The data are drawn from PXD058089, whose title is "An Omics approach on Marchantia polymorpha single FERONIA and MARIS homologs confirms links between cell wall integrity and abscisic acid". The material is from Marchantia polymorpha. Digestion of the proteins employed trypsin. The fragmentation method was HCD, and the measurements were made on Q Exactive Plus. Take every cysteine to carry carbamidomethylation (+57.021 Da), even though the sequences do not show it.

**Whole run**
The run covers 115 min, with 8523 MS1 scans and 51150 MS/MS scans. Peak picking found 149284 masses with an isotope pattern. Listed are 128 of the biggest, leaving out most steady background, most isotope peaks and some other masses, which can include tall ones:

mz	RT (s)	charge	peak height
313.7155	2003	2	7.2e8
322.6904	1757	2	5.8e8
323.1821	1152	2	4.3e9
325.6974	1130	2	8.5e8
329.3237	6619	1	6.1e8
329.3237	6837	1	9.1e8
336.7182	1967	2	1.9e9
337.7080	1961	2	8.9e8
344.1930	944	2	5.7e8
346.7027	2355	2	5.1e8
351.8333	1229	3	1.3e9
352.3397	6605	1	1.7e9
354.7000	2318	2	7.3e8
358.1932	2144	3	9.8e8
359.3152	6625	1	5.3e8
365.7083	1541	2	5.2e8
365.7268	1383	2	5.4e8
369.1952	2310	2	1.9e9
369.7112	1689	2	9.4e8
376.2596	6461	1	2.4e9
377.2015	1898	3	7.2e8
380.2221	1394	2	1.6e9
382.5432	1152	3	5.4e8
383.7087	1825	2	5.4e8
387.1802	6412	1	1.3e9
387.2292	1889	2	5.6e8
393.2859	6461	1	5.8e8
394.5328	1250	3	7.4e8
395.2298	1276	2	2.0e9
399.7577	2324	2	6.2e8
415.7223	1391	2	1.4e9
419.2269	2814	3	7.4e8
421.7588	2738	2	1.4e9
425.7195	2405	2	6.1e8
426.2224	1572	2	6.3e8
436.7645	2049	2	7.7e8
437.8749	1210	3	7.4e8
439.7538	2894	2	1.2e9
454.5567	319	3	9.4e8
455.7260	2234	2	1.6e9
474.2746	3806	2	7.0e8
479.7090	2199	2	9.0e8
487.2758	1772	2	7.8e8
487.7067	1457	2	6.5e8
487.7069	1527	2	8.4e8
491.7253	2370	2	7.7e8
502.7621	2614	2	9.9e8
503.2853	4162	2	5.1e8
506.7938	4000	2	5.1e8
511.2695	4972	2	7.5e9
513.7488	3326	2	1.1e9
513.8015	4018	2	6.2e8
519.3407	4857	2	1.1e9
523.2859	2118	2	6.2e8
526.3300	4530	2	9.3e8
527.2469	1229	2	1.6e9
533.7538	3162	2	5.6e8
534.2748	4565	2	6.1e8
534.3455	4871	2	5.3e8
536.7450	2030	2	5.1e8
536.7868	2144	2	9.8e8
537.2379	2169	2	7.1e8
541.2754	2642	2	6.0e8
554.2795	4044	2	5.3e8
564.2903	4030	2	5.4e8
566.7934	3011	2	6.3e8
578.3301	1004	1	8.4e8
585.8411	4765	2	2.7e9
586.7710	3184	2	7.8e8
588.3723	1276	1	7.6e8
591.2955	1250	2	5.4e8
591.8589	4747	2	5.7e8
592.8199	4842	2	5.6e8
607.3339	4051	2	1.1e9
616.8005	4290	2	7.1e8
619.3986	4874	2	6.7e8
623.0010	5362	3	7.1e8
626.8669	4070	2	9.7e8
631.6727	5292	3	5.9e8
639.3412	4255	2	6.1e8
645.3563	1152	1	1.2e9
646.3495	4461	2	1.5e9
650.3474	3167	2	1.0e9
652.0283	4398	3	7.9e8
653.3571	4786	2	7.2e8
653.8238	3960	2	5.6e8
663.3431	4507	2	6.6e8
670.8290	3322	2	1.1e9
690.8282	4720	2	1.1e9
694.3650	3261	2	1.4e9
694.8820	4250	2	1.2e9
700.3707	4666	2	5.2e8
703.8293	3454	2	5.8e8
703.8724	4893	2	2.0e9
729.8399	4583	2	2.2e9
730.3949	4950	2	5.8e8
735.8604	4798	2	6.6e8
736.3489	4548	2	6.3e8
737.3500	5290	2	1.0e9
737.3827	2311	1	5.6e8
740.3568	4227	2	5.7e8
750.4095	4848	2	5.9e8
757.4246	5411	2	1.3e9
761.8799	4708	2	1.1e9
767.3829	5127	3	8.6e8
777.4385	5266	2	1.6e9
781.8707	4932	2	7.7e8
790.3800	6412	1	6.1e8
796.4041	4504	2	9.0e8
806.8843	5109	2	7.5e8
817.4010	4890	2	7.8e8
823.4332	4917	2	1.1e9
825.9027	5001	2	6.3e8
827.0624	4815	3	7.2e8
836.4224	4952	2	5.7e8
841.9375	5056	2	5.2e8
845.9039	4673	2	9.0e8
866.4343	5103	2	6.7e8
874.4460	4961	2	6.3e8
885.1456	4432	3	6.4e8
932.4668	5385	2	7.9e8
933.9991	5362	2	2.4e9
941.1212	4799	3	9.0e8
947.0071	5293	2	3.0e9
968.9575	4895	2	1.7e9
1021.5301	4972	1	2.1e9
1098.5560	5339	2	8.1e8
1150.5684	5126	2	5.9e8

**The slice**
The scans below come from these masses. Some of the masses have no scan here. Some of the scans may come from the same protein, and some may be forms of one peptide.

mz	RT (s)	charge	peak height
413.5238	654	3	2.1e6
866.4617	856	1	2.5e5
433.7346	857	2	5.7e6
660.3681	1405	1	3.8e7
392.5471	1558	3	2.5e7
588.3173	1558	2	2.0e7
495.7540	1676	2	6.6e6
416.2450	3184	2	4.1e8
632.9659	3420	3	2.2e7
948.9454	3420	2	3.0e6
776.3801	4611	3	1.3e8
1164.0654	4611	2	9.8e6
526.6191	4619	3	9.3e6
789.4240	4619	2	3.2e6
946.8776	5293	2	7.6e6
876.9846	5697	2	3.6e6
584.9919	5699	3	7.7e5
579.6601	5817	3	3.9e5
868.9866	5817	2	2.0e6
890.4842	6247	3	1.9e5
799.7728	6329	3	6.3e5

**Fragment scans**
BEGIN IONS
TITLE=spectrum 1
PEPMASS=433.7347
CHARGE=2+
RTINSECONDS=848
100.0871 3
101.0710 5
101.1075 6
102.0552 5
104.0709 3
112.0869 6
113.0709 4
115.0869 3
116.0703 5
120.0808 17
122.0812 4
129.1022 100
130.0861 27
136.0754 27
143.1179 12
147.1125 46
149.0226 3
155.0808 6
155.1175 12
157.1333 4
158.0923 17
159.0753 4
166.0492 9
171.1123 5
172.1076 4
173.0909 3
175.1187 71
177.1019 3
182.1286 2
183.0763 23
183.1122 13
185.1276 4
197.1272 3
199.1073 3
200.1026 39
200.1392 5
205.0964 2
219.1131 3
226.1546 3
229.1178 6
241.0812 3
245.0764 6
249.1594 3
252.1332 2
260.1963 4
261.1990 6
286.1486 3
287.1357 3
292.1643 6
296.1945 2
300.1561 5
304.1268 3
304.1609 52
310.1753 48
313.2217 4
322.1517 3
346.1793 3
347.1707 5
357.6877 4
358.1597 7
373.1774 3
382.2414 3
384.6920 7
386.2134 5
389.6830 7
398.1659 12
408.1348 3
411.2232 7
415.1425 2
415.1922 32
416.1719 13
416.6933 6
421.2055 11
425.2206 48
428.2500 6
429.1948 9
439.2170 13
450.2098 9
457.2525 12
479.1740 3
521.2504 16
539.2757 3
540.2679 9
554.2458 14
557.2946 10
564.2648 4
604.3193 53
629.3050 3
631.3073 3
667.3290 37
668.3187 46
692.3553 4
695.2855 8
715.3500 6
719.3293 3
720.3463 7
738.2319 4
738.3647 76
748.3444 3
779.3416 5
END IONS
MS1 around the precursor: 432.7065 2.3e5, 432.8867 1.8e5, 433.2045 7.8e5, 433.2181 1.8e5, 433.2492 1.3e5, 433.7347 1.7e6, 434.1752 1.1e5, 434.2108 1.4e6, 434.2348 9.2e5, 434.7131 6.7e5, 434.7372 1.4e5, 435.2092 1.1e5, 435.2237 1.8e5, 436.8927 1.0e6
Peak annotations:
| m/z | ion |
|---|---|
| 147.11 | y1 +K |
| 310.18 | y2 +Y |
| 439.22 | y3 +E |
| 554.25 | y4 +D |
| 667.33 | y5 +L |
| 738.36 | y6 +A |
| 200.14 | b2 +KA |
| 313.22 | b3 +L |
| 428.25 | b4 +D |
| 557.29 | b5 +E |
| 129.10 | y1-H2O |
| 130.09 | y1-NH3 |
| 292.16 | y2-H2O |
| 421.21 | y3-H2O |
| 182.13 | b2-H2O |
| 183.11 | b2-NH3 |
| 296.19 | b3-NH3 |
| 411.22 | b4-NH3 |
| 539.28 | b5-H2O |
| 540.27 | b5-NH3 |
| 101.11 | a1 |
| 425.22 | parent-NH3++ |
| 300.16 | int ALD |
| 358.16 | int LDE |
| 429.19 | int ALDE |
| 102.06 | E immonium |
| 136.08 | Y immonium |
Leading candidate: KALDEYK (very high, 99%)
From: 5-methyltetrahydropteroyltriglutamate--homocysteine S-methyltransferase (Mp_1g04570, A0AAF6ALH6)

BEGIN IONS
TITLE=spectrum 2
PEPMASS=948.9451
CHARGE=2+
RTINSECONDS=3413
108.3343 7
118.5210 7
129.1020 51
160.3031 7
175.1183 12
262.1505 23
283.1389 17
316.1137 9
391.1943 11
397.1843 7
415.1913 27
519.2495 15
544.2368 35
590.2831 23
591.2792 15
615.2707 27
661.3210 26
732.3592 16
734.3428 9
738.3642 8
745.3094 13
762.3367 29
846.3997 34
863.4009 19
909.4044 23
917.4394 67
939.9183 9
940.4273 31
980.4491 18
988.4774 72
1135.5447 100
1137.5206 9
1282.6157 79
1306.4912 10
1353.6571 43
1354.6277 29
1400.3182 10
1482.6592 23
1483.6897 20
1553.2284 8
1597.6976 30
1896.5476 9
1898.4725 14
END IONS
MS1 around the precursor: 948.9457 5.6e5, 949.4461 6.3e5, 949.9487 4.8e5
Peak annotations:
| m/z | ion |
|---|---|
| 175.12 | y1 +R |
| 262.15 | y2 +S |
| 391.19 | y3 +E |
| 519.25 | y4 +Q |
| 590.28 | y5 +A |
| 661.32 | y6 +A |
| 732.36 | y7 +A |
| 846.40 | y8 +N |
| 917.44 | y9 +A |
| 988.48 | y10 +A |
| 1135.54 | y11 +F |
| 1282.62 | y12 +F |
| 1353.66 | y13 +A |
| 1597.70 | y15 +DE |
| 863.40 | y16++ +K |
| 415.19 | b4 |
| 544.24 | b5 +E |
| 615.27 | b6 +A |
| 762.34 | b7 +F |
| 909.40 | b8 +F |
| 980.45 | b9 +A |
| 283.14 | b3-NH3 |
| 397.18 | b4-H2O |
| 745.31 | b7-NH3 |
| 734.34 | a7 |
| 940.43 | parent-NH3++ |
| 316.11 | int DEA |
Leading candidate: GNKDEAFFAANAAAQESR (very high, 99%)
From: 5-methyltetrahydropteroyltriglutamate--homocysteine S-methyltransferase (Mp_1g04570, A0AAF6ALH6)

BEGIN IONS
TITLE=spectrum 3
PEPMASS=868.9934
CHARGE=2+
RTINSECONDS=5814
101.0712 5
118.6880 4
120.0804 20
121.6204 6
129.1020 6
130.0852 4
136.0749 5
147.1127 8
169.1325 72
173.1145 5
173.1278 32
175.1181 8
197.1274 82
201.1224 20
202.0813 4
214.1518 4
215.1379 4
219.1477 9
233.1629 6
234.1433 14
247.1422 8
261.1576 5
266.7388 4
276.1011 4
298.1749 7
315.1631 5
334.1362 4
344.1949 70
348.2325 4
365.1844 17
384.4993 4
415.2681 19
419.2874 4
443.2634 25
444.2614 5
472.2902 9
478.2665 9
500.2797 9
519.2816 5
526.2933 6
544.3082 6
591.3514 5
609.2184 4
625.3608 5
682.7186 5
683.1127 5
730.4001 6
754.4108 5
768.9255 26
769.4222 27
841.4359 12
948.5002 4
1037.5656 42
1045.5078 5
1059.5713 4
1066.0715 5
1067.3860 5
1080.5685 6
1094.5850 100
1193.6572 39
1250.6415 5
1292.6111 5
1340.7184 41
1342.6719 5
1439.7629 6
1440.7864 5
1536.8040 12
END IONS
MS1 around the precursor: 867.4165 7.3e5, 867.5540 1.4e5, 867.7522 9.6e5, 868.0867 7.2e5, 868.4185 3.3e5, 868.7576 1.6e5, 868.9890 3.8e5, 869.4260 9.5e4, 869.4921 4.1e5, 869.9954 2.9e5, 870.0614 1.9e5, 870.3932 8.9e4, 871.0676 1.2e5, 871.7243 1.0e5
Peak annotations:
| m/z | ion |
|---|---|
| 147.11 | y1 +K |
| 234.14 | y2 +S |
| 365.18 | y3 +M |
| 478.27 | y4 +I |
| 591.35 | y5 +L |
| 754.41 | y6 +Y |
| 841.44 | y7 +S |
| 1037.57 | y9 +PV |
| 519.28 | y9++ |
| 1094.59 | y10 +G |
| 1193.66 | y11 +V |
| 1340.72 | y12 +F |
| 768.93 | y14++ +PV |
| 201.12 | b2 +TV |
| 298.17 | b3 +P |
| 544.31 | b5 +VF |
| 129.10 | y1-H2O |
| 130.09 | y1-NH3 |
| 526.29 | b5-H2O |
| 625.36 | b6-H2O |
| 173.13 | a2 |
| 169.13 | int VP-CO |
| 197.13 | int VP |
| 219.15 | int VF-CO |
| 247.14 | int VF |
| 344.19 | int PVF |
| 443.26 | int VPVF |
| 120.08 | F immonium |
| 136.07 | Y immonium |
| 769.42 | y14++ iso1 |
Leading candidate: TVPVFVGPVSYLIMSK (high, 90%)
From: 5-methyltetrahydropteroyltriglutamate--homocysteine S-methyltransferase (Mp_1g04570, A0AAF6ALH6)

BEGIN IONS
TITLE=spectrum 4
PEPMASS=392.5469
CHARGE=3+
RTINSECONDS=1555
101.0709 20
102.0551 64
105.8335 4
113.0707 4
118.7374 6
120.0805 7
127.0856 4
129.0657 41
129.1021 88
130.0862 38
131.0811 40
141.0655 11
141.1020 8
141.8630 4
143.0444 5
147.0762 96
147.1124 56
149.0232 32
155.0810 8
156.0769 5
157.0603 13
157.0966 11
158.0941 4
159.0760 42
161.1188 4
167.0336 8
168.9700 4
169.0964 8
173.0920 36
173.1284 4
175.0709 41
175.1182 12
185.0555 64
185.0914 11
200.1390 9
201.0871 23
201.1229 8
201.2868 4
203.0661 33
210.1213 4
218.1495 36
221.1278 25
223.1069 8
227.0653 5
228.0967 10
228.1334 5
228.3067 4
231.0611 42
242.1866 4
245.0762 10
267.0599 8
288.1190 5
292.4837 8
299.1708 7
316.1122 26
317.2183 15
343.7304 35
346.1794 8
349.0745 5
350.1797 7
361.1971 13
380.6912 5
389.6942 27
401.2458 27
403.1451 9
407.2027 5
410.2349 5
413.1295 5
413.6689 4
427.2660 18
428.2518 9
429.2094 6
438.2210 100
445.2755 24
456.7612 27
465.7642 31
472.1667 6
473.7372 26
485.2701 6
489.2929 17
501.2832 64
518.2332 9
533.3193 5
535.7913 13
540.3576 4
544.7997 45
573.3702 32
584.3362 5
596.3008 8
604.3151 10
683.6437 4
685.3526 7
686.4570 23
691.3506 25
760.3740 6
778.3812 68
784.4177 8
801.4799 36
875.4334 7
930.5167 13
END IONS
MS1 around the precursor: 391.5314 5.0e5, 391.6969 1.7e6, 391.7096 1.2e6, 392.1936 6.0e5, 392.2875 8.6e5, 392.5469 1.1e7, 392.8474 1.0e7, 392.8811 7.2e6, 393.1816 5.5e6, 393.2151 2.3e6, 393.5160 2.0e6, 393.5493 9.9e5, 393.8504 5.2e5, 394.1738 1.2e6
Peak annotations:
| m/z | ion |
|---|---|
| 147.11 | y1 +K |
| 218.15 | y2 +A |
| 317.22 | y3 +V |
| 445.28 | y4 +Q |
| 573.37 | y5 +K |
| 686.46 | y6 +L |
| 343.73 | y6++ |
| 801.48 | y7 +D |
| 401.25 | y7++ |
| 930.52 | y8 +E |
| 465.76 | y8++ |
| 501.28 | y9++ +A |
| 544.80 | y10++ +S |
| 175.07 | b2 +SS |
| 129.10 | y1-H2O |
| 130.09 | y1-NH3 |
| 200.14 | y2-H2O |
| 201.12 | y2-NH3 |
| 427.27 | y4-H2O |
| 428.25 | y4-NH3 |
| 456.76 | y8-H2O++ |
| 535.79 | y10-H2O++ |
| 157.06 | b2-H2O |
| 228.10 | b3-H2O |
| 472.17 | b5-H2O |
| 147.08 | a2 |
| 288.12 | int SAE |
| 299.17 | int QVA |
| 316.11 | int AED |
| 403.15 | int SAED |
| 485.27 | int DLKQ |
| 101.07 | Q immonium |
| 102.06 | E immonium |
Leading candidate: SSAEDLKQVAK (very high, 99%)
From: 5-methyltetrahydropteroyltriglutamate--homocysteine S-methyltransferase (Mp_1g04570, A0AAF6ALH6)
Probable co-eluting peptide: DDAPSSDKWR (3+, m/z 392.85): y1 175.12, b2 231.06, y2 361.20, y3 489.29, y4 604.32, y5 691.35, y6 778.38, y7 875.43

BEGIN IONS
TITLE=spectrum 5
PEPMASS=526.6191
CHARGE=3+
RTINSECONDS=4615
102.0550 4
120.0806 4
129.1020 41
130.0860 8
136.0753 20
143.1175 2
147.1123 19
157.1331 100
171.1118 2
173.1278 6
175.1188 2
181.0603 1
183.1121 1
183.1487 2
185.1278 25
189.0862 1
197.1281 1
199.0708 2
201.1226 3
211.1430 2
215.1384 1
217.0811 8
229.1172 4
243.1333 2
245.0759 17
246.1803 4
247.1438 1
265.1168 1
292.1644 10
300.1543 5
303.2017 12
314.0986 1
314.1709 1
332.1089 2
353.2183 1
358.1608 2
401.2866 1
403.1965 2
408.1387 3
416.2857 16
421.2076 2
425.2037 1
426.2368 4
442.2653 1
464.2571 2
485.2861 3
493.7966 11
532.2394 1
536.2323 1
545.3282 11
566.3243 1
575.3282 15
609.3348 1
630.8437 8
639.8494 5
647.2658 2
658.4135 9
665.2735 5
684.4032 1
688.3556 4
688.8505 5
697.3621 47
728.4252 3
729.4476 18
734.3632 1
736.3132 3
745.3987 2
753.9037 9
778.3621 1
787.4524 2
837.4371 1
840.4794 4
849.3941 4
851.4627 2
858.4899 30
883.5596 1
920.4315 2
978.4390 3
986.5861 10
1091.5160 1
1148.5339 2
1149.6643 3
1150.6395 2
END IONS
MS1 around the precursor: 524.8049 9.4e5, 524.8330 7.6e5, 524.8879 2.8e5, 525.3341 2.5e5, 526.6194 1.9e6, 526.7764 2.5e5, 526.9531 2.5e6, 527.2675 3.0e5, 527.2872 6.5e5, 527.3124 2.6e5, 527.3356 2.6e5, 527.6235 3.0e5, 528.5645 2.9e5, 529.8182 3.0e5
Peak annotations:
| m/z | ion |
|---|---|
| 147.11 | y1 +K |
| 246.18 | y2 +V |
| 303.20 | y3 +G |
| 416.29 | y4 +L |
| 545.33 | y5 +E |
| 658.41 | y6 +L |
| 729.45 | y7 +A |
| 858.49 | y8 +E |
| 986.59 | y9 +K |
| 493.80 | y9++ |
| 575.33 | y10++ +Y |
| 639.85 | y11++ +E |
| 697.36 | y12++ +D |
| 753.90 | y13++ +L |
| 185.13 | b2 +AL |
| 300.15 | b3 +D |
| 849.39 | b7 |
| 425.20 | b7++ |
| 920.43 | b8 +A |
| 129.10 | y1-H2O |
| 130.09 | y1-NH3 |
| 840.48 | y8-H2O |
| 485.29 | y9-NH3++ |
| 566.32 | y10-H2O++ |
| 630.84 | y11-H2O++ |
| 688.36 | y12-H2O++ |
| 688.85 | y12-NH3++ |
| 157.13 | a2 |
| 143.12 | int LG-CO |
| 171.11 | int LG |
| 201.12 | int LD-CO |
| 215.14 | int LE-CO |
| 217.08 | int DE-CO |
| 229.12 | int LD |
| 243.13 | int LE |
| 245.08 | int DE |
| 292.16 | int YK |
| 314.17 | int EAL |
| 358.16 | int LDE |
| 403.20 | int EYK-H2O |
| 408.14 | int DEY |
| 421.21 | int EYK |
| 442.27 | int KEAL |
| 536.23 | int DEYK |
| 102.06 | E immonium |
| 136.08 | Y immonium |
Leading candidate: ALDEYKEALELGVK (very high, 99%)
From: 5-methyltetrahydropteroyltriglutamate--homocysteine S-methyltransferase (Mp_1g04570, A0AAF6ALH6)

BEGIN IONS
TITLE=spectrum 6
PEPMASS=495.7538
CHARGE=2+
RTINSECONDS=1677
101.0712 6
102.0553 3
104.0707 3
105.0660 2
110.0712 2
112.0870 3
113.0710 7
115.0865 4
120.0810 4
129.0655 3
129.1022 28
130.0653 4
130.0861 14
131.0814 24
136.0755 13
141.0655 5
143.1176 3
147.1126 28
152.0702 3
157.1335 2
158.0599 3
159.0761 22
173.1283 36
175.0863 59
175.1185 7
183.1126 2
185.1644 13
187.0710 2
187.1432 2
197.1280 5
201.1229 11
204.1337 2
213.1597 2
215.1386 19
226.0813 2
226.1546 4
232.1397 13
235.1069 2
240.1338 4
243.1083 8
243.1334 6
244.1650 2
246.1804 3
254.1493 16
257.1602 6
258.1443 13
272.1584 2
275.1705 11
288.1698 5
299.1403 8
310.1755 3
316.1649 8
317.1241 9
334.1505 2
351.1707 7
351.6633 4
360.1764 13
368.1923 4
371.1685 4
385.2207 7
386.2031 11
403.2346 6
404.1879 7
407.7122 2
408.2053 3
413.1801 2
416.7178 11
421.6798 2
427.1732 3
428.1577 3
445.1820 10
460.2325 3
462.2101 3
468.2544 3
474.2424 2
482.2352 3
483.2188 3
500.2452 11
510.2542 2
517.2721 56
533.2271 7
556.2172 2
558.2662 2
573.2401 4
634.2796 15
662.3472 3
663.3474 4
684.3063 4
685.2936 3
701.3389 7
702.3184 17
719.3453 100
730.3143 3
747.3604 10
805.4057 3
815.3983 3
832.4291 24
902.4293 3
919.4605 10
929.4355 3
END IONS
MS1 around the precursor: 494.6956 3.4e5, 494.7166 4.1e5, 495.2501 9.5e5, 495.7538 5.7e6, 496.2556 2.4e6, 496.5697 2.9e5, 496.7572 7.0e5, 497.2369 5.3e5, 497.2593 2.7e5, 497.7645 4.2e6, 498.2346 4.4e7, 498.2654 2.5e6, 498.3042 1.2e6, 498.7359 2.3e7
Peak annotations:
| m/z | ion |
|---|---|
| 147.11 | y1 +K |
| 275.17 | y2 +Q |
| 517.27 | y4 +NQ |
| 719.35 | y5 +W[Oxidation] |
| 360.18 | y5++ |
| 832.43 | y6 +I |
| 416.72 | y6++ |
| 919.46 | y7 +S |
| 460.23 | y7++ |
| 159.08 | b2 +AS |
| 272.16 | b3 +I |
| 129.10 | y1-H2O |
| 130.09 | y1-NH3 |
| 257.16 | y2-H2O |
| 258.14 | y2-NH3 |
| 385.22 | y3-H2O |
| 386.20 | y3-NH3 |
| 500.25 | y4-NH3 |
| 702.32 | y5-NH3 |
| 351.66 | y5-NH3++ |
| 815.40 | y6-NH3 |
| 408.21 | y6-NH3++ |
| 902.43 | y7-NH3 |
| 141.07 | b2-H2O |
| 254.15 | b3-H2O |
| 131.08 | a2 |
| 244.17 | a3 |
| 173.13 | int SI-CO |
| 183.11 | int SI-H2O |
| 201.12 | int SI |
| 243.11 | int NQ |
| 288.17 | int IW[Oxidation]-CO |
| 316.16 | int IW[Oxidation] |
| 317.12 | int W[Oxidation]N |
| 371.17 | int NQQ |
| 445.18 | int W[Oxidation]NQ |
| 558.27 | int IW[Oxidation]NQ |
| 573.24 | int W[Oxidation]NQQ |
| 101.07 | Q immonium |
Leading candidate: ASIW[Oxidation]NQQK (high, 90%)
From: 5-methyltetrahydropteroyltriglutamate--homocysteine S-methyltransferase (Mp_1g04570, A0AAF6ALH6)

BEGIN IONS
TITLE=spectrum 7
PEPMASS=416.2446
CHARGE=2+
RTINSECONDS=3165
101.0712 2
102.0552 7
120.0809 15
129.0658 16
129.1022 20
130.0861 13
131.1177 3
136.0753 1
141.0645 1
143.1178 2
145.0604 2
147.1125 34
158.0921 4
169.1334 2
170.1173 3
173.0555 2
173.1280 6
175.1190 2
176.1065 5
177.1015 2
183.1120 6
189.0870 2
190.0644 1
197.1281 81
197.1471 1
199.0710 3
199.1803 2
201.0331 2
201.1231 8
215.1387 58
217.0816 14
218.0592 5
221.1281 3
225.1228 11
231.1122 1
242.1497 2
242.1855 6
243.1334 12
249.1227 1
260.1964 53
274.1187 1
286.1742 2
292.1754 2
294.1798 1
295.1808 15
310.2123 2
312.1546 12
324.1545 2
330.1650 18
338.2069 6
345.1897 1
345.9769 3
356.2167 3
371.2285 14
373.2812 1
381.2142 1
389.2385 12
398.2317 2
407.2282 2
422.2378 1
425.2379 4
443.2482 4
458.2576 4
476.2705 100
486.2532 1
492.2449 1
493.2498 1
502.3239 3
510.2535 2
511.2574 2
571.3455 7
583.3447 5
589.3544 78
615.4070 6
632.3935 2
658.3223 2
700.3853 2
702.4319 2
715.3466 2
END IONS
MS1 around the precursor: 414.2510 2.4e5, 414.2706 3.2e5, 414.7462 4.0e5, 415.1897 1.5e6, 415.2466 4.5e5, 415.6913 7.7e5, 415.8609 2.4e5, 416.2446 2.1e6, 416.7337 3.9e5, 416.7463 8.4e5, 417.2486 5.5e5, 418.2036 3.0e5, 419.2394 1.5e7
Peak annotations:
| m/z | ion |
|---|---|
| 147.11 | y1 +K |
| 260.20 | y2 +L |
| 389.24 | y3 +E |
| 476.27 | y4 +S |
| 589.35 | y5 +L |
| 295.18 | y5++ |
| 702.43 | y6 +I |
| 243.13 | b2 +EI |
| 356.22 | b3 +L |
| 443.25 | b4 +S |
| 129.10 | y1-H2O |
| 130.09 | y1-NH3 |
| 242.19 | y2-H2O |
| 371.23 | y3-H2O |
| 458.26 | y4-H2O |
| 571.35 | y5-H2O |
| 286.17 | y5-H2O++ |
| 225.12 | b2-H2O |
| 338.21 | b3-H2O |
| 425.24 | b4-H2O |
| 102.06 | a1 |
| 215.14 | a2 |
| 173.13 | int LS-CO |
| 183.11 | int LS-H2O |
| 189.09 | int SE-CO |
| 199.07 | int SE-H2O |
| 201.12 | int LS |
| 217.08 | int SE |
| 312.15 | int LSE-H2O |
| 330.17 | int LSE |
Leading candidate: EILSELK (high, 90%) / ELISELK (very low, 10%)
The I/L forms fit the peaks equally well.
From: 5-methyltetrahydropteroyltriglutamate--homocysteine S-methyltransferase (Mp_1g04570, A0AAF6ALH6)

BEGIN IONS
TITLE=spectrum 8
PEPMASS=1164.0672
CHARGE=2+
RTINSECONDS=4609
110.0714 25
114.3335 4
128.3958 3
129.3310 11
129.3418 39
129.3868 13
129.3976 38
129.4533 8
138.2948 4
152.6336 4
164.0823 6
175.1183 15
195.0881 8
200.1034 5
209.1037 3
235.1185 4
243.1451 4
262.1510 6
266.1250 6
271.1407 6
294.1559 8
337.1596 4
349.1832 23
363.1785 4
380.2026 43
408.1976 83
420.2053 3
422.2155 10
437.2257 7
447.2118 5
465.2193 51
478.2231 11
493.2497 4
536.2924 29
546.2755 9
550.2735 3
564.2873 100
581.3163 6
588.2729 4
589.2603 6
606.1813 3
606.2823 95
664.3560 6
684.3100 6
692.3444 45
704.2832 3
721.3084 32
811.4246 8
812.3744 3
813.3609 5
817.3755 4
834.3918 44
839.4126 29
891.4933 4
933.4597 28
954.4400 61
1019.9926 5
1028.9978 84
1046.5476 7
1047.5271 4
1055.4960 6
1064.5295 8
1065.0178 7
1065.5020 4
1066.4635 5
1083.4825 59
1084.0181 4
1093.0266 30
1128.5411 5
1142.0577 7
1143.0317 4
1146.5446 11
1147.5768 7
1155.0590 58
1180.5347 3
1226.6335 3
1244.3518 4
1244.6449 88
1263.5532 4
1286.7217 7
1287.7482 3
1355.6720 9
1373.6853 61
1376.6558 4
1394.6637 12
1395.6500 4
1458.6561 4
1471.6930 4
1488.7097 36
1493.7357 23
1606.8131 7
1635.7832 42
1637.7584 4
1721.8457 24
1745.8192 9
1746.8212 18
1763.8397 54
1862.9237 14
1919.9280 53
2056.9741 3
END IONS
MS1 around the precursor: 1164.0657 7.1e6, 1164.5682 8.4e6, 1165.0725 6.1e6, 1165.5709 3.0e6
Peak annotations:
| m/z | ion |
|---|---|
| 175.12 | y1 +R |
| 262.15 | y2 +S |
| 349.18 | y3 +S |
| 478.22 | y4 +E |
| 606.28 | y5 +Q |
| 721.31 | y6 +D |
| 834.39 | y7 +L |
| 933.46 | y8 +V |
| 1046.55 | y9 +L |
| 1244.64 | y11 +PT |
| 1373.69 | y12 +E |
| 1488.71 | y13 +D |
| 1635.78 | y14 +F |
| 1763.84 | y15 +Q |
| 1862.92 | y16 +V |
| 1919.93 | y17 +G |
| 2056.97 | y18 +H |
| 1029.00 | y18++ |
| 1093.03 | y20++ +GA |
| 1128.54 | y21++ +A |
| 200.10 | b3 +AAG |
| 271.14 | b4 +A |
| 408.20 | b5 +H |
| 465.22 | b6 +G |
| 564.29 | b7 +V |
| 692.34 | b8 +Q |
| 839.41 | b9 +F |
| 954.44 | b10 +D |
| 1083.48 | b11 +E |
| 1180.53 | b12 +P |
| 1394.66 | b14 +TL |
| 1493.74 | b15 +V |
| 1606.81 | b16 +L |
| 1721.85 | b17 +D |
| 588.27 | y5-H2O |
| 589.26 | y5-NH3 |
| 704.28 | y6-NH3 |
| 1226.63 | y11-H2O |
| 1355.67 | y12-H2O |
| 1471.69 | y13-NH3 |
| 1745.82 | y15-H2O |
| 1746.82 | y15-NH3 |
| 1019.99 | y18-H2O++ |
| 1084.02 | y20-H2O++ |
| 447.21 | b6-H2O |
| 546.28 | b7-H2O |
| 1066.46 | b11-NH3 |
| 1376.66 | b14-H2O |
| 243.15 | a4 |
| 380.20 | a5 |
| 437.23 | a6 |
| 536.29 | a7 |
| 1155.06 | parent-H2O++ |
| 195.09 | int HG |
| 209.10 | int AH |
| 266.13 | int GAH |
| 294.16 | int HGV |
| 337.16 | int AGAH |
| 422.22 | int HGVQ |
| 110.07 | H immonium |
Leading candidate: AAGAHGVQFDEPTLVLDQESSR (very high, 99%)
From: 5-methyltetrahydropteroyltriglutamate--homocysteine S-methyltransferase (Mp_1g04570, A0AAF6ALH6)

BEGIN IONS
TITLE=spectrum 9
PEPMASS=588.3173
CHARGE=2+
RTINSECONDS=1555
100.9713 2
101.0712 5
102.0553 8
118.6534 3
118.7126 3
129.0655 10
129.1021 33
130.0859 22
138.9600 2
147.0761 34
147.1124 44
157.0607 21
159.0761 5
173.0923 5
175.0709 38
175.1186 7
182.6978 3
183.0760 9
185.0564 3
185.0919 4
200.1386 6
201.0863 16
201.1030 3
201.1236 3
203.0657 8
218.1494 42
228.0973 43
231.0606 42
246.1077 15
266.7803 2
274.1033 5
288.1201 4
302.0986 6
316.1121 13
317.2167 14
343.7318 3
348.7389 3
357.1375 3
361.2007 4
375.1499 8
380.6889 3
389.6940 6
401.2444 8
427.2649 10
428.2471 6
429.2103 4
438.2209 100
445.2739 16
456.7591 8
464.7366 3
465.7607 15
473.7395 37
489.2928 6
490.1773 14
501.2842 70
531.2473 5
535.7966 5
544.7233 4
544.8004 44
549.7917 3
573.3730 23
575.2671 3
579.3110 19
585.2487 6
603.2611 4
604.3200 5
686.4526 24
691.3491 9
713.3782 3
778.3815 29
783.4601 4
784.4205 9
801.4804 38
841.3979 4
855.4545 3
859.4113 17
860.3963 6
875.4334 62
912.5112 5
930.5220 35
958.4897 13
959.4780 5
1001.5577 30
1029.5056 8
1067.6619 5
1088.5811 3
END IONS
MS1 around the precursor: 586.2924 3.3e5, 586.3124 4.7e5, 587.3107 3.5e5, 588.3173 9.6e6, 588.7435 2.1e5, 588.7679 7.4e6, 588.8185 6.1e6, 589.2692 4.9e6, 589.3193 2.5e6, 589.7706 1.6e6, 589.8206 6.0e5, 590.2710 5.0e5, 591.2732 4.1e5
Same neutral mass as scan 4, at another charge and at about the same time. Recurring here: scan 4's y6, y6++, y7, y7++, y8, y8++, y9++ and y10++.
Peak annotations:
| m/z | ion |
|---|---|
| 147.11 | y1 +K |
| 218.15 | y2 +A |
| 317.22 | y3 +V |
| 445.27 | y4 +Q |
| 573.37 | y5 +K |
| 686.45 | y6 +L |
| 343.73 | y6++ |
| 801.48 | y7 +D |
| 401.24 | y7++ |
| 930.52 | y8 +E |
| 465.76 | y8++ |
| 1001.56 | y9 +A |
| 501.28 | y9++ |
| 1088.58 | y10 +S |
| 544.80 | y10++ |
| 175.07 | b2 +SS |
| 246.11 | b3 +A |
| 375.15 | b4 +E |
| 490.18 | b5 +D |
| 603.26 | b6 +L |
| 859.41 | b8 +KQ |
| 958.49 | b9 +V |
| 1029.51 | b10 +A |
| 129.10 | y1-H2O |
| 130.09 | y1-NH3 |
| 200.14 | y2-H2O |
| 201.12 | y2-NH3 |
| 427.26 | y4-H2O |
| 428.25 | y4-NH3 |
| 783.46 | y7-H2O |
| 912.51 | y8-H2O |
| 456.76 | y8-H2O++ |
| 535.80 | y10-H2O++ |
| 157.06 | b2-H2O |
| 228.10 | b3-H2O |
| 357.14 | b4-H2O |
| 585.25 | b6-H2O |
| 841.40 | b8-H2O |
| 147.08 | a2 |
| 575.27 | a6 |
| 579.31 | parent-H2O++ |
| 159.08 | int SA |
| 173.09 | int AE-CO |
| 183.08 | int AE-H2O |
| 201.09 | int AE |
| 288.12 | int SAE |
| 316.11 | int AED |
| 101.07 | Q immonium |
| 102.06 | E immonium |
Leading candidate: SSAEDLKQVAK (very high, 99%)
From: 5-methyltetrahydropteroyltriglutamate--homocysteine S-methyltransferase (Mp_1g04570, A0AAF6ALH6)
Probable co-eluting peptide: DDAPSSDKWR (2+, m/z 588.77): y1 175.12, b2 231.06, b3 302.10, y3 489.29, y4 604.32, y5 691.35, y6 778.38, y7 875.43

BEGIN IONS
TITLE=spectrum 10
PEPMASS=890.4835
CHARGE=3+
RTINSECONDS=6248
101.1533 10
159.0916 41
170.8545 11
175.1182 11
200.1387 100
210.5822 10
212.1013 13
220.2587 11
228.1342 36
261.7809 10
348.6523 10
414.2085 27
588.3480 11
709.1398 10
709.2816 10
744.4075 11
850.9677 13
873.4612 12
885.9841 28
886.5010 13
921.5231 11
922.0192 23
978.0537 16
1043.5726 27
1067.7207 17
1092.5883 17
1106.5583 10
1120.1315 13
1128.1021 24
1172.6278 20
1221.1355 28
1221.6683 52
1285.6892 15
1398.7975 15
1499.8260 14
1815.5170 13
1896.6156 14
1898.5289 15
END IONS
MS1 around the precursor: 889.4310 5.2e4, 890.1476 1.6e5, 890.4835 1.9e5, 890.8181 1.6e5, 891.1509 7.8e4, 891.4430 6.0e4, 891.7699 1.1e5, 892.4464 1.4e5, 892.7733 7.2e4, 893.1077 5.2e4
Peak annotations:
| m/z | ion |
|---|---|
| 175.12 | y1 +R |
| 588.35 | y5 |
| 873.46 | y8 +VAD |
| 1043.57 | y10 +GL |
| 1172.63 | y11 +E |
| 1285.69 | y12 +L |
| 1398.80 | y13 +L |
| 1499.83 | y14 +T |
| 885.98 | y17++ +ASL |
| 921.52 | y18++ +A |
| 978.05 | y19++ +L |
| 1092.59 | y21++ +ND |
| 1128.10 | y22++ +A |
| 1221.14 | y23++ +W |
| 228.13 | b2 +NI |
| 414.21 | b3 +W |
| 200.14 | a2 |
| 159.09 | W immonium |
| 922.02 | y18++ iso1 |
Leading candidate: NIWANDLAASLTLLEGLVADLGKDR selected as M+1 (very high, 99%)
From: 5-methyltetrahydropteroyltriglutamate--homocysteine S-methyltransferase (Mp_1g04570, A0AAF6ALH6)

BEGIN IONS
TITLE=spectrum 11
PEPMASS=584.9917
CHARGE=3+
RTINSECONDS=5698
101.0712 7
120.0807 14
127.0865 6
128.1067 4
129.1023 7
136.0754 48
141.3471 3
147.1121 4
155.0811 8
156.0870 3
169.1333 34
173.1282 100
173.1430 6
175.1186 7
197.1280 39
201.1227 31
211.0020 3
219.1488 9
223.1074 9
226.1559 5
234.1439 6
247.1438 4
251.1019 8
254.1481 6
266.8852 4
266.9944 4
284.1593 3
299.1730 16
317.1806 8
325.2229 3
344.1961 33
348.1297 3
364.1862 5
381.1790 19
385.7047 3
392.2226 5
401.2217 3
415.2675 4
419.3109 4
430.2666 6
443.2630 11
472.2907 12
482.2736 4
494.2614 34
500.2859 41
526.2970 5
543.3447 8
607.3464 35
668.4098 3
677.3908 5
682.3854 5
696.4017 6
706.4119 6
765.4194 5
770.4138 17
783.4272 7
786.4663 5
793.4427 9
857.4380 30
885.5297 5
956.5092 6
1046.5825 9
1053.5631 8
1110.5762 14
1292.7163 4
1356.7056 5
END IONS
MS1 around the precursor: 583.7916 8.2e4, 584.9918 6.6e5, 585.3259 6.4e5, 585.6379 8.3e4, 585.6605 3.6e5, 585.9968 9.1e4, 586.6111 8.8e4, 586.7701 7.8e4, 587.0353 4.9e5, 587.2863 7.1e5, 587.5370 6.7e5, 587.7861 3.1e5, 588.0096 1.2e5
Compared with scan 3, this peptide measures about 15.98 Da heavier. Shared peaks include scan 3's b2, y1 and y2. Moved by the same mass: that scan's y5 to 607.35, y9 to 1053.56, y10 to 1110.58, y12 to 1356.71.
Peak annotations:
| m/z | ion |
|---|---|
| 147.11 | y1 +K |
| 234.14 | y2 +S |
| 381.18 | y3 +M[Oxidation] |
| 494.26 | y4 +I |
| 607.35 | y5 +L |
| 770.41 | y6 +Y |
| 385.70 | y6++ |
| 857.44 | y7 +S |
| 956.51 | y8 +V |
| 1053.56 | y9 +P |
| 1110.58 | y10 +G |
| 1356.71 | y12 +FV |
| 201.12 | b2 +TV |
| 129.10 | y1-H2O |
| 317.18 | y3-CH4SO |
| 430.27 | y4-CH4SO |
| 543.34 | y5-CH4SO |
| 706.41 | y6-CH4SO |
| 793.44 | y7-CH4SO |
| 1046.58 | y10-CH4SO |
| 1292.72 | y12-CH4SO |
| 526.30 | b5-H2O |
| 682.39 | b7-H2O |
| 173.13 | a2 |
| 127.09 | int GP-CO |
| 155.08 | int GP |
| 169.13 | int VP-CO |
| 197.13 | int VP |
| 219.15 | int VF-CO |
| 223.11 | int SY-CO |
| 247.14 | int VF |
| 251.10 | int SY |
| 254.15 | int VGP |
| 284.16 | int PVS |
| 344.20 | int PVF |
| 364.19 | int SYL |
| 443.26 | int VPVF |
| 500.29 | int PVFVG |
| 120.08 | F immonium |
| 136.08 | Y immonium |
Leading candidate: TVPVFVGPVSYLIM[Oxidation]SK (very high, 99%)
From: 5-methyltetrahydropteroyltriglutamate--homocysteine S-methyltransferase (Mp_1g04570, A0AAF6ALH6)

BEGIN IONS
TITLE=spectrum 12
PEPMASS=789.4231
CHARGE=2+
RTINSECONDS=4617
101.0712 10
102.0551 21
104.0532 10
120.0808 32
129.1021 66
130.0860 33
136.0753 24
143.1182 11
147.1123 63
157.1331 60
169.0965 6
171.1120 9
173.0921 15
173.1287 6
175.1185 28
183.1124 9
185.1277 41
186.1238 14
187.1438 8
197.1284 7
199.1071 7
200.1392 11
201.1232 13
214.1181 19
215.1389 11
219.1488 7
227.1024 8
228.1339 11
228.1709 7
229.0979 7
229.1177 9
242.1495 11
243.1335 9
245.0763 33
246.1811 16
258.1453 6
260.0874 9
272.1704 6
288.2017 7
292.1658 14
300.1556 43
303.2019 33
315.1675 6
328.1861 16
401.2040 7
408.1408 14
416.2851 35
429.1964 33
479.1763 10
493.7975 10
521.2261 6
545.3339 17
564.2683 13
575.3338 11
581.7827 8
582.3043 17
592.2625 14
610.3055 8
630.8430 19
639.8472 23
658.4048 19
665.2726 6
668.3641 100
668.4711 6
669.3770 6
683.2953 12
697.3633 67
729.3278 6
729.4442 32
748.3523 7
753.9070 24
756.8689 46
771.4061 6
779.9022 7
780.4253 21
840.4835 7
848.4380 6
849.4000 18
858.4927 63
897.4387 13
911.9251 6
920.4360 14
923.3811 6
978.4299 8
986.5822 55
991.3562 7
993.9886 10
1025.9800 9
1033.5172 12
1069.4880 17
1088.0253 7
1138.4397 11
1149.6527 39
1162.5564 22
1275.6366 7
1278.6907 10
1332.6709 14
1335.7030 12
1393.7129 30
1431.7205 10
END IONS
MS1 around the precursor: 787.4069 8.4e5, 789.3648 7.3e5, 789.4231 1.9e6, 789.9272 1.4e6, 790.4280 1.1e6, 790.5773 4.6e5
Same neutral mass as scan 5, in a different charge state and at about the same time. The peaks in common include that scan's y7, y8, y9, y9++, y10++, y11++, y12++ and y13++.
Peak annotations:
| m/z | ion |
|---|---|
| 147.11 | y1 +K |
| 246.18 | y2 +V |
| 303.20 | y3 +G |
| 416.29 | y4 +L |
| 545.33 | y5 +E |
| 658.40 | y6 +L |
| 729.44 | y7 +A |
| 858.49 | y8 +E |
| 986.58 | y9 +K |
| 493.80 | y9++ |
| 1149.65 | y10 +Y |
| 575.33 | y10++ |
| 1278.69 | y11 +E |
| 639.85 | y11++ |
| 1393.71 | y12 +D |
| 697.36 | y12++ |
| 753.91 | y13++ +L |
| 185.13 | b2 +AL |
| 300.16 | b3 +D |
| 429.20 | b4 +E |
| 592.26 | b5 +Y |
| 849.40 | b7 +KE |
| 920.44 | b8 +A |
| 1033.52 | b9 +L |
| 1162.56 | b10 +E |
| 581.78 | b10++ |
| 1275.64 | b11 +L |
| 1332.67 | b12 +G |
| 1431.72 | b13 +V |
| 129.10 | y1-H2O |
| 130.09 | y1-NH3 |
| 228.17 | y2-H2O |
| 840.48 | y8-H2O |
| 630.84 | y11-H2O++ |
| 157.13 | a2 |
| 401.20 | a4 |
| 564.27 | a5 |
| 780.43 | parent-H2O++ |
| 143.12 | int LG-CO |
| 171.11 | int LG |
| 201.12 | int LD-CO |
| 215.14 | int LE-CO |
| 229.12 | int LD |
| 243.13 | int LE |
| 245.08 | int DE |
| 258.15 | int KE |
| 292.17 | int YK |
| 408.14 | int DEY |
| 521.23 | int LDEY |
| 102.06 | E immonium |
| 136.08 | Y immonium |
Leading candidate: ALDEYKEALELGVK (very high, 99%)
From: 5-methyltetrahydropteroyltriglutamate--homocysteine S-methyltransferase (Mp_1g04570, A0AAF6ALH6)

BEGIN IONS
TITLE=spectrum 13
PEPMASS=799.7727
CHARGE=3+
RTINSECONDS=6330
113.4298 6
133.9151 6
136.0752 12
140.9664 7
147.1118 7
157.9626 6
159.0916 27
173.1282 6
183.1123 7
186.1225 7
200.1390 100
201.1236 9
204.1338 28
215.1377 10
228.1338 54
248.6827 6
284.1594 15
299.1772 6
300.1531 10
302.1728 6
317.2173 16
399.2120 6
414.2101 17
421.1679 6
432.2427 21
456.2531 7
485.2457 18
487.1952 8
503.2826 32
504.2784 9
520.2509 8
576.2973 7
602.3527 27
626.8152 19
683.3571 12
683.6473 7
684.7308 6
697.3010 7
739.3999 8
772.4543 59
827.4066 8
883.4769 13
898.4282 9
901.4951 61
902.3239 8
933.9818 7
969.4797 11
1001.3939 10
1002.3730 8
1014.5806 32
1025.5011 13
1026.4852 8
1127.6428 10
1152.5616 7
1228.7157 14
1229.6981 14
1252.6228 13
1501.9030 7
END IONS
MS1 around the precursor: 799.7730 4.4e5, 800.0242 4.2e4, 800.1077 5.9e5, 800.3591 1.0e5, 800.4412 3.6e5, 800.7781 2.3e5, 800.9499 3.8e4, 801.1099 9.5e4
Peak annotations:
| m/z | ion |
|---|---|
| 147.11 | y1 +K |
| 204.13 | y2 +G |
| 317.22 | y3 +L |
| 432.24 | y4 +D |
| 503.28 | y5 +A |
| 602.35 | y6 +V |
| 772.45 | y8 +GL |
| 901.50 | y9 +E |
| 1014.58 | y10 +L |
| 1228.72 | y12 +TL |
| 228.13 | b2 +NI |
| 414.21 | b3 +W |
| 485.25 | b4 +A |
| 827.41 | b7 +NDL |
| 898.43 | b8 +A |
| 969.48 | b9 +A |
| 186.12 | y2-H2O |
| 883.48 | y9-H2O |
| 697.30 | b6-NH3 |
| 1152.56 | b11-NH3 |
| 1252.62 | b12-H2O |
| 200.14 | a2 |
| 173.13 | int SL-CO |
| 183.11 | int SL-H2O |
| 201.12 | int SL |
| 215.14 | int LT |
| 284.16 | int SLT-H2O |
| 300.15 | int DLA |
| 302.17 | int SLT |
| 487.20 | int WAND |
| 159.09 | W immonium |
Leading candidate: NIWANDLAASLTLLEGLVADLGK (very high, 99%)
From: 5-methyltetrahydropteroyltriglutamate--homocysteine S-methyltransferase (Mp_1g04570, A0AAF6ALH6)

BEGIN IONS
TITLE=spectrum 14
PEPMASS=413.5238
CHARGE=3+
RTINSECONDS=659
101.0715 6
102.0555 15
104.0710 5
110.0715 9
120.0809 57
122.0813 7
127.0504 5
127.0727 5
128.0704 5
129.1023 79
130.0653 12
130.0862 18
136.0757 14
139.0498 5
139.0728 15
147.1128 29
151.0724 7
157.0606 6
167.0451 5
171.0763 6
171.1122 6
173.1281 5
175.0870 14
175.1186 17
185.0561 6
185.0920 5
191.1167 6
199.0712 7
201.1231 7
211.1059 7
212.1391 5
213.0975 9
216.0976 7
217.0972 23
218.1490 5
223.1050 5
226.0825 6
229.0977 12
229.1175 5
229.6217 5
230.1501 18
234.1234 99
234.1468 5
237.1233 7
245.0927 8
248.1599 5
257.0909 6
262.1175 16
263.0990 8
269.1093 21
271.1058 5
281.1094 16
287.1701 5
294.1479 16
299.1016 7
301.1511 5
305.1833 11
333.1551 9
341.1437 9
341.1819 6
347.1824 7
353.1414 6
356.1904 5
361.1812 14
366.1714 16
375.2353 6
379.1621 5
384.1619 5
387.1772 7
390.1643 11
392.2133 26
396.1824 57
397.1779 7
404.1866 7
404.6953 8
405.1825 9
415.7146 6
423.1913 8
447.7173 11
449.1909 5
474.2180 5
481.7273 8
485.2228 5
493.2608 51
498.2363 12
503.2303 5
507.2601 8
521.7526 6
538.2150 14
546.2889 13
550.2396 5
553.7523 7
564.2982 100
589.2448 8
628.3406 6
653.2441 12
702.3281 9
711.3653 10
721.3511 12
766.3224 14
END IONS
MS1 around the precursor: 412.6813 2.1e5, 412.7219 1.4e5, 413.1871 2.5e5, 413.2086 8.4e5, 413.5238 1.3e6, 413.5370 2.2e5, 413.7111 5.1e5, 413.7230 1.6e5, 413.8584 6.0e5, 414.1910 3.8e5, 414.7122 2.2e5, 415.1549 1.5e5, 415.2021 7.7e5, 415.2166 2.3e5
Peak annotations:
| m/z | ion |
|---|---|
| 147.11 | y1 +K |
| 294.15 | y2 +M[Oxidation] |
| 423.19 | y3 +E |
| 538.22 | y4 +D |
| 653.24 | y5 +D |
| 766.32 | y6 +L |
| 447.72 | y7++ +K |
| 498.24 | y8++ +T |
| 237.12 | b4++ |
| 129.10 | y1-H2O |
| 130.09 | y1-NH3 |
| 230.15 | y2-CH4SO |
| 405.18 | y3-H2O |
| 474.22 | y4-CH4SO |
| 589.24 | y5-CH4SO |
| 702.33 | y6-CH4SO |
| 415.71 | y7-CH4SO++ |
| 553.75 | y9-H2O++ |
| 226.08 | b2-H2O |
| 216.10 | a2 |
| 102.06 | E immonium |
Leading candidate: NETKLDDEM[Oxidation]K (high, 90%)
From: 5-methyltetrahydropteroyltriglutamate--homocysteine S-methyltransferase (Mp_1g04570, A0AAF6ALH6)

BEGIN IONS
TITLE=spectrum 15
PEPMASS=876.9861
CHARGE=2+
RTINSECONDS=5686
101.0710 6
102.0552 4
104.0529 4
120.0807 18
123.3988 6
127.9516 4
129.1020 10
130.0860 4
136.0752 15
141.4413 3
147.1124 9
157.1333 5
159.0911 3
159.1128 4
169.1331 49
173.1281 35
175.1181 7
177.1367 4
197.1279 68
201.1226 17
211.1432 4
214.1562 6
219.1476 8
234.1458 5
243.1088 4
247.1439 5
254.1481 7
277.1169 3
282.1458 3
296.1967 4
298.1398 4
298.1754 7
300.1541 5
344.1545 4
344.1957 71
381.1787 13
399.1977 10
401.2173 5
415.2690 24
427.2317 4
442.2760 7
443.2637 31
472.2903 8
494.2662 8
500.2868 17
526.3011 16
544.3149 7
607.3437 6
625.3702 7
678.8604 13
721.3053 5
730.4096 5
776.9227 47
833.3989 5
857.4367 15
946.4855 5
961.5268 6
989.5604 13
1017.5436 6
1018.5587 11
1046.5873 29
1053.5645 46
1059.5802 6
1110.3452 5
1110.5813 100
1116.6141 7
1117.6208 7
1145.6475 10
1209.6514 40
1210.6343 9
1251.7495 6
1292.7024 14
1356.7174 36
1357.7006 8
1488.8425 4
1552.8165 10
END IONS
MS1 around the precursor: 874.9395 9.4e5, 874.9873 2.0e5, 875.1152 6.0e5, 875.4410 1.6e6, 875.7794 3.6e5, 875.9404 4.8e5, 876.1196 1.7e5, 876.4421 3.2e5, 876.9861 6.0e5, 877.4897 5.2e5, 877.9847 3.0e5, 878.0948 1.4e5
The same neutral mass as scan 11, at another charge and at about the same time. The peaks in common include scan 11's y2, y3, y4, y5, y7, y9, y10 and y12.
Peak annotations:
| m/z | ion |
|---|---|
| 147.11 | y1 +K |
| 234.15 | y2 +S |
| 381.18 | y3 +M[Oxidation] |
| 494.27 | y4 +I |
| 607.34 | y5 +L |
| 857.44 | y7 +SY |
| 1053.56 | y9 +PV |
| 1110.58 | y10 +G |
| 1209.65 | y11 +V |
| 1356.72 | y12 +F |
| 678.86 | y12++ |
| 1552.82 | y14 +PV |
| 776.92 | y14++ |
| 201.12 | b2 +TV |
| 298.18 | b3 +P |
| 544.31 | b5 +VF |
| 129.10 | y1-H2O |
| 130.09 | y1-NH3 |
| 989.56 | y9-CH4SO |
| 1046.59 | y10-CH4SO |
| 1145.65 | y11-CH4SO |
| 1488.84 | y14-CH4SO |
| 526.30 | b5-H2O |
| 625.37 | b6-H2O |
| 173.13 | a2 |
| 169.13 | int VP-CO |
| 197.13 | int VP |
| 219.15 | int VF-CO |
| 247.14 | int VF |
| 254.15 | int VGP |
| 296.20 | int VPV |
| 344.20 | int PVF |
| 401.22 | int FVGP |
| 443.26 | int VPVF |
| 500.29 | int PVFVG |
| 104.05 | M immonium |
| 120.08 | F immonium |
| 136.08 | Y immonium |
Leading candidate: TVPVFVGPVSYLIM[Oxidation]SK (very high, 99%)
From: 5-methyltetrahydropteroyltriglutamate--homocysteine S-methyltransferase (Mp_1g04570, A0AAF6ALH6)

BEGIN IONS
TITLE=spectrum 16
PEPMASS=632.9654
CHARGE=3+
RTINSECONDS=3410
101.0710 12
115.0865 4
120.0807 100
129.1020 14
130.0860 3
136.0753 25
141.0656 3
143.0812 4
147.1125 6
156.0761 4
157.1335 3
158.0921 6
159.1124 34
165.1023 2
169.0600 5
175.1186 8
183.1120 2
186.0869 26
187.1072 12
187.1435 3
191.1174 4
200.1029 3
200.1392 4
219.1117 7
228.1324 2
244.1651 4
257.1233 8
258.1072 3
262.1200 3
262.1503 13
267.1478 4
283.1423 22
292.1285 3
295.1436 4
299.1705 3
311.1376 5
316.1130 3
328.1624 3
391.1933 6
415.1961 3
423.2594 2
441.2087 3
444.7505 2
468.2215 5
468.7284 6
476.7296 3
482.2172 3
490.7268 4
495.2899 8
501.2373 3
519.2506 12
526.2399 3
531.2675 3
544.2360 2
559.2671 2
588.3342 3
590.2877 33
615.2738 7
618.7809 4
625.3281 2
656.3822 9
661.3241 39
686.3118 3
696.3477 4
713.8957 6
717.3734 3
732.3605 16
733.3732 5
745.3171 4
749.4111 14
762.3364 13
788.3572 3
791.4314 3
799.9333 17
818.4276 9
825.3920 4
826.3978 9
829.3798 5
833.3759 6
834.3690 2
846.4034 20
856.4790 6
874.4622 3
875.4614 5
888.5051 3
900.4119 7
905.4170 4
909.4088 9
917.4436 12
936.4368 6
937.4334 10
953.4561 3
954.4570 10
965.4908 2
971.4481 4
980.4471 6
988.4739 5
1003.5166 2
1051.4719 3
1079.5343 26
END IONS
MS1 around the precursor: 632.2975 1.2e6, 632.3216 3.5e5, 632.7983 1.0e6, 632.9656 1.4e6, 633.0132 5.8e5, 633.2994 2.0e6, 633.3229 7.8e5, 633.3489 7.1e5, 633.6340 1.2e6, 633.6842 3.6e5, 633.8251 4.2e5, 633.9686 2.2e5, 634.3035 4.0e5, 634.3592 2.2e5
Same neutral mass as scan 2, in a different charge state and at about the same time. Recurring here: that scan's y3, y4, y5, y6, y7, y8, y9 and y10.
Peak annotations:
| m/z | ion |
|---|---|
| 175.12 | y1 +R |
| 262.15 | y2 +S |
| 391.19 | y3 +E |
| 519.25 | y4 +Q |
| 590.29 | y5 +A |
| 661.32 | y6 +A |
| 732.36 | y7 +A |
| 846.40 | y8 +N |
| 917.44 | y9 +A |
| 988.47 | y10 +A |
| 415.20 | b4 |
| 544.24 | b5 +E |
| 615.27 | b6 +A |
| 762.34 | b7 +F |
| 909.41 | b8 +F |
| 980.45 | b9 +A |
| 490.73 | b9++ |
| 1051.47 | b10 +A |
| 526.24 | b10++ |
| 618.78 | b12++ +NA |
| 158.09 | y1-NH3 |
| 501.24 | y4-H2O |
| 829.38 | y8-NH3 |
| 900.41 | y9-NH3 |
| 971.45 | y10-NH3 |
| 559.27 | y11-H2O++ |
| 283.14 | b3-NH3 |
| 745.32 | b7-NH3 |
| 482.22 | b9-NH3++ |
| 115.09 | int AA-CO |
| 143.08 | int AA |
| 186.09 | int AN |
| 191.12 | int AF-CO |
| 200.10 | int AQ |
| 219.11 | int AF |
| 257.12 | int AAN |
| 258.11 | int QE |
| 267.15 | int FF-CO |
| 295.14 | int FF |
| 316.11 | int DEA |
| 328.16 | int AANA |
| 101.07 | Q immonium |
| 120.08 | F immonium |
Leading candidate: GNKDEAFFAANAAAQESR (very high, 99%)
From: 5-methyltetrahydropteroyltriglutamate--homocysteine S-methyltransferase (Mp_1g04570, A0AAF6ALH6)

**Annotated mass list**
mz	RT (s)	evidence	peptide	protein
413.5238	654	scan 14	NETKLDDEM[Oxidation]K	5-methyltetrahydropteroyltriglutamate--homocysteine S-methyltransferase (A0AAF6ALH6)
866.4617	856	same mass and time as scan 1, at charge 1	KALDEYK	5-methyltetrahydropteroyltriglutamate--homocysteine S-methyltransferase (A0AAF6ALH6)
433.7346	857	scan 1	KALDEYK	5-methyltetrahydropteroyltriglutamate--homocysteine S-methyltransferase (A0AAF6ALH6)
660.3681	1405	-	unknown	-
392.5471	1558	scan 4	SSAEDLKQVAK	5-methyltetrahydropteroyltriglutamate--homocysteine S-methyltransferase (A0AAF6ALH6)
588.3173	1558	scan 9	SSAEDLKQVAK	5-methyltetrahydropteroyltriglutamate--homocysteine S-methyltransferase (A0AAF6ALH6)
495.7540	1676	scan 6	ASIW[Oxidation]NQQK	5-methyltetrahydropteroyltriglutamate--homocysteine S-methyltransferase (A0AAF6ALH6)
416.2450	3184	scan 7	EILSELK	5-methyltetrahydropteroyltriglutamate--homocysteine S-methyltransferase (A0AAF6ALH6)
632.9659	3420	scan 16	GNKDEAFFAANAAAQESR	5-methyltetrahydropteroyltriglutamate--homocysteine S-methyltransferase (A0AAF6ALH6)
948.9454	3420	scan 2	GNKDEAFFAANAAAQESR	5-methyltetrahydropteroyltriglutamate--homocysteine S-methyltransferase (A0AAF6ALH6)
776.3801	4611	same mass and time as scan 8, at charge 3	AAGAHGVQFDEPTLVLDQESSR	5-methyltetrahydropteroyltriglutamate--homocysteine S-methyltransferase (A0AAF6ALH6)
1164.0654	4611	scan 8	AAGAHGVQFDEPTLVLDQESSR	5-methyltetrahydropteroyltriglutamate--homocysteine S-methyltransferase (A0AAF6ALH6)
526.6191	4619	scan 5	ALDEYKEALELGVK	5-methyltetrahydropteroyltriglutamate--homocysteine S-methyltransferase (A0AAF6ALH6)
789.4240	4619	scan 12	ALDEYKEALELGVK	5-methyltetrahydropteroyltriglutamate--homocysteine S-methyltransferase (A0AAF6ALH6)
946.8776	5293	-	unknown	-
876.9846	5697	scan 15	TVPVFVGPVSYLIM[Oxidation]SK	5-methyltetrahydropteroyltriglutamate--homocysteine S-methyltransferase (A0AAF6ALH6)
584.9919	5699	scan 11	TVPVFVGPVSYLIM[Oxidation]SK	5-methyltetrahydropteroyltriglutamate--homocysteine S-methyltransferase (A0AAF6ALH6)
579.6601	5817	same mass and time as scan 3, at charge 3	TVPVFVGPVSYLIMSK	5-methyltetrahydropteroyltriglutamate--homocysteine S-methyltransferase (A0AAF6ALH6)
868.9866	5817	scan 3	TVPVFVGPVSYLIMSK	5-methyltetrahydropteroyltriglutamate--homocysteine S-methyltransferase (A0AAF6ALH6)
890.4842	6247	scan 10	NIWANDLAASLTLLEGLVADLGKDR selected as M+1	5-methyltetrahydropteroyltriglutamate--homocysteine S-methyltransferase (A0AAF6ALH6)
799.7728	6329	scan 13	NIWANDLAASLTLLEGLVADLGK	5-methyltetrahydropteroyltriglutamate--homocysteine S-methyltransferase (A0AAF6ALH6)

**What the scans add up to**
- Scans 1, 2, 3, 4, 5, 6, 7, 8, 9, 10, 11, 12, 13, 14, 15 and 16: 11 peptides of 5-methyltetrahydropteroyltriglutamate--homocysteine S-methyltransferase (Mp_1g04570, A0AAF6ALH6). These scans cover residues 109-119, 123-130, 216-246, 270-298, 377-401, 419-428 and 450-467 of its 845 residues.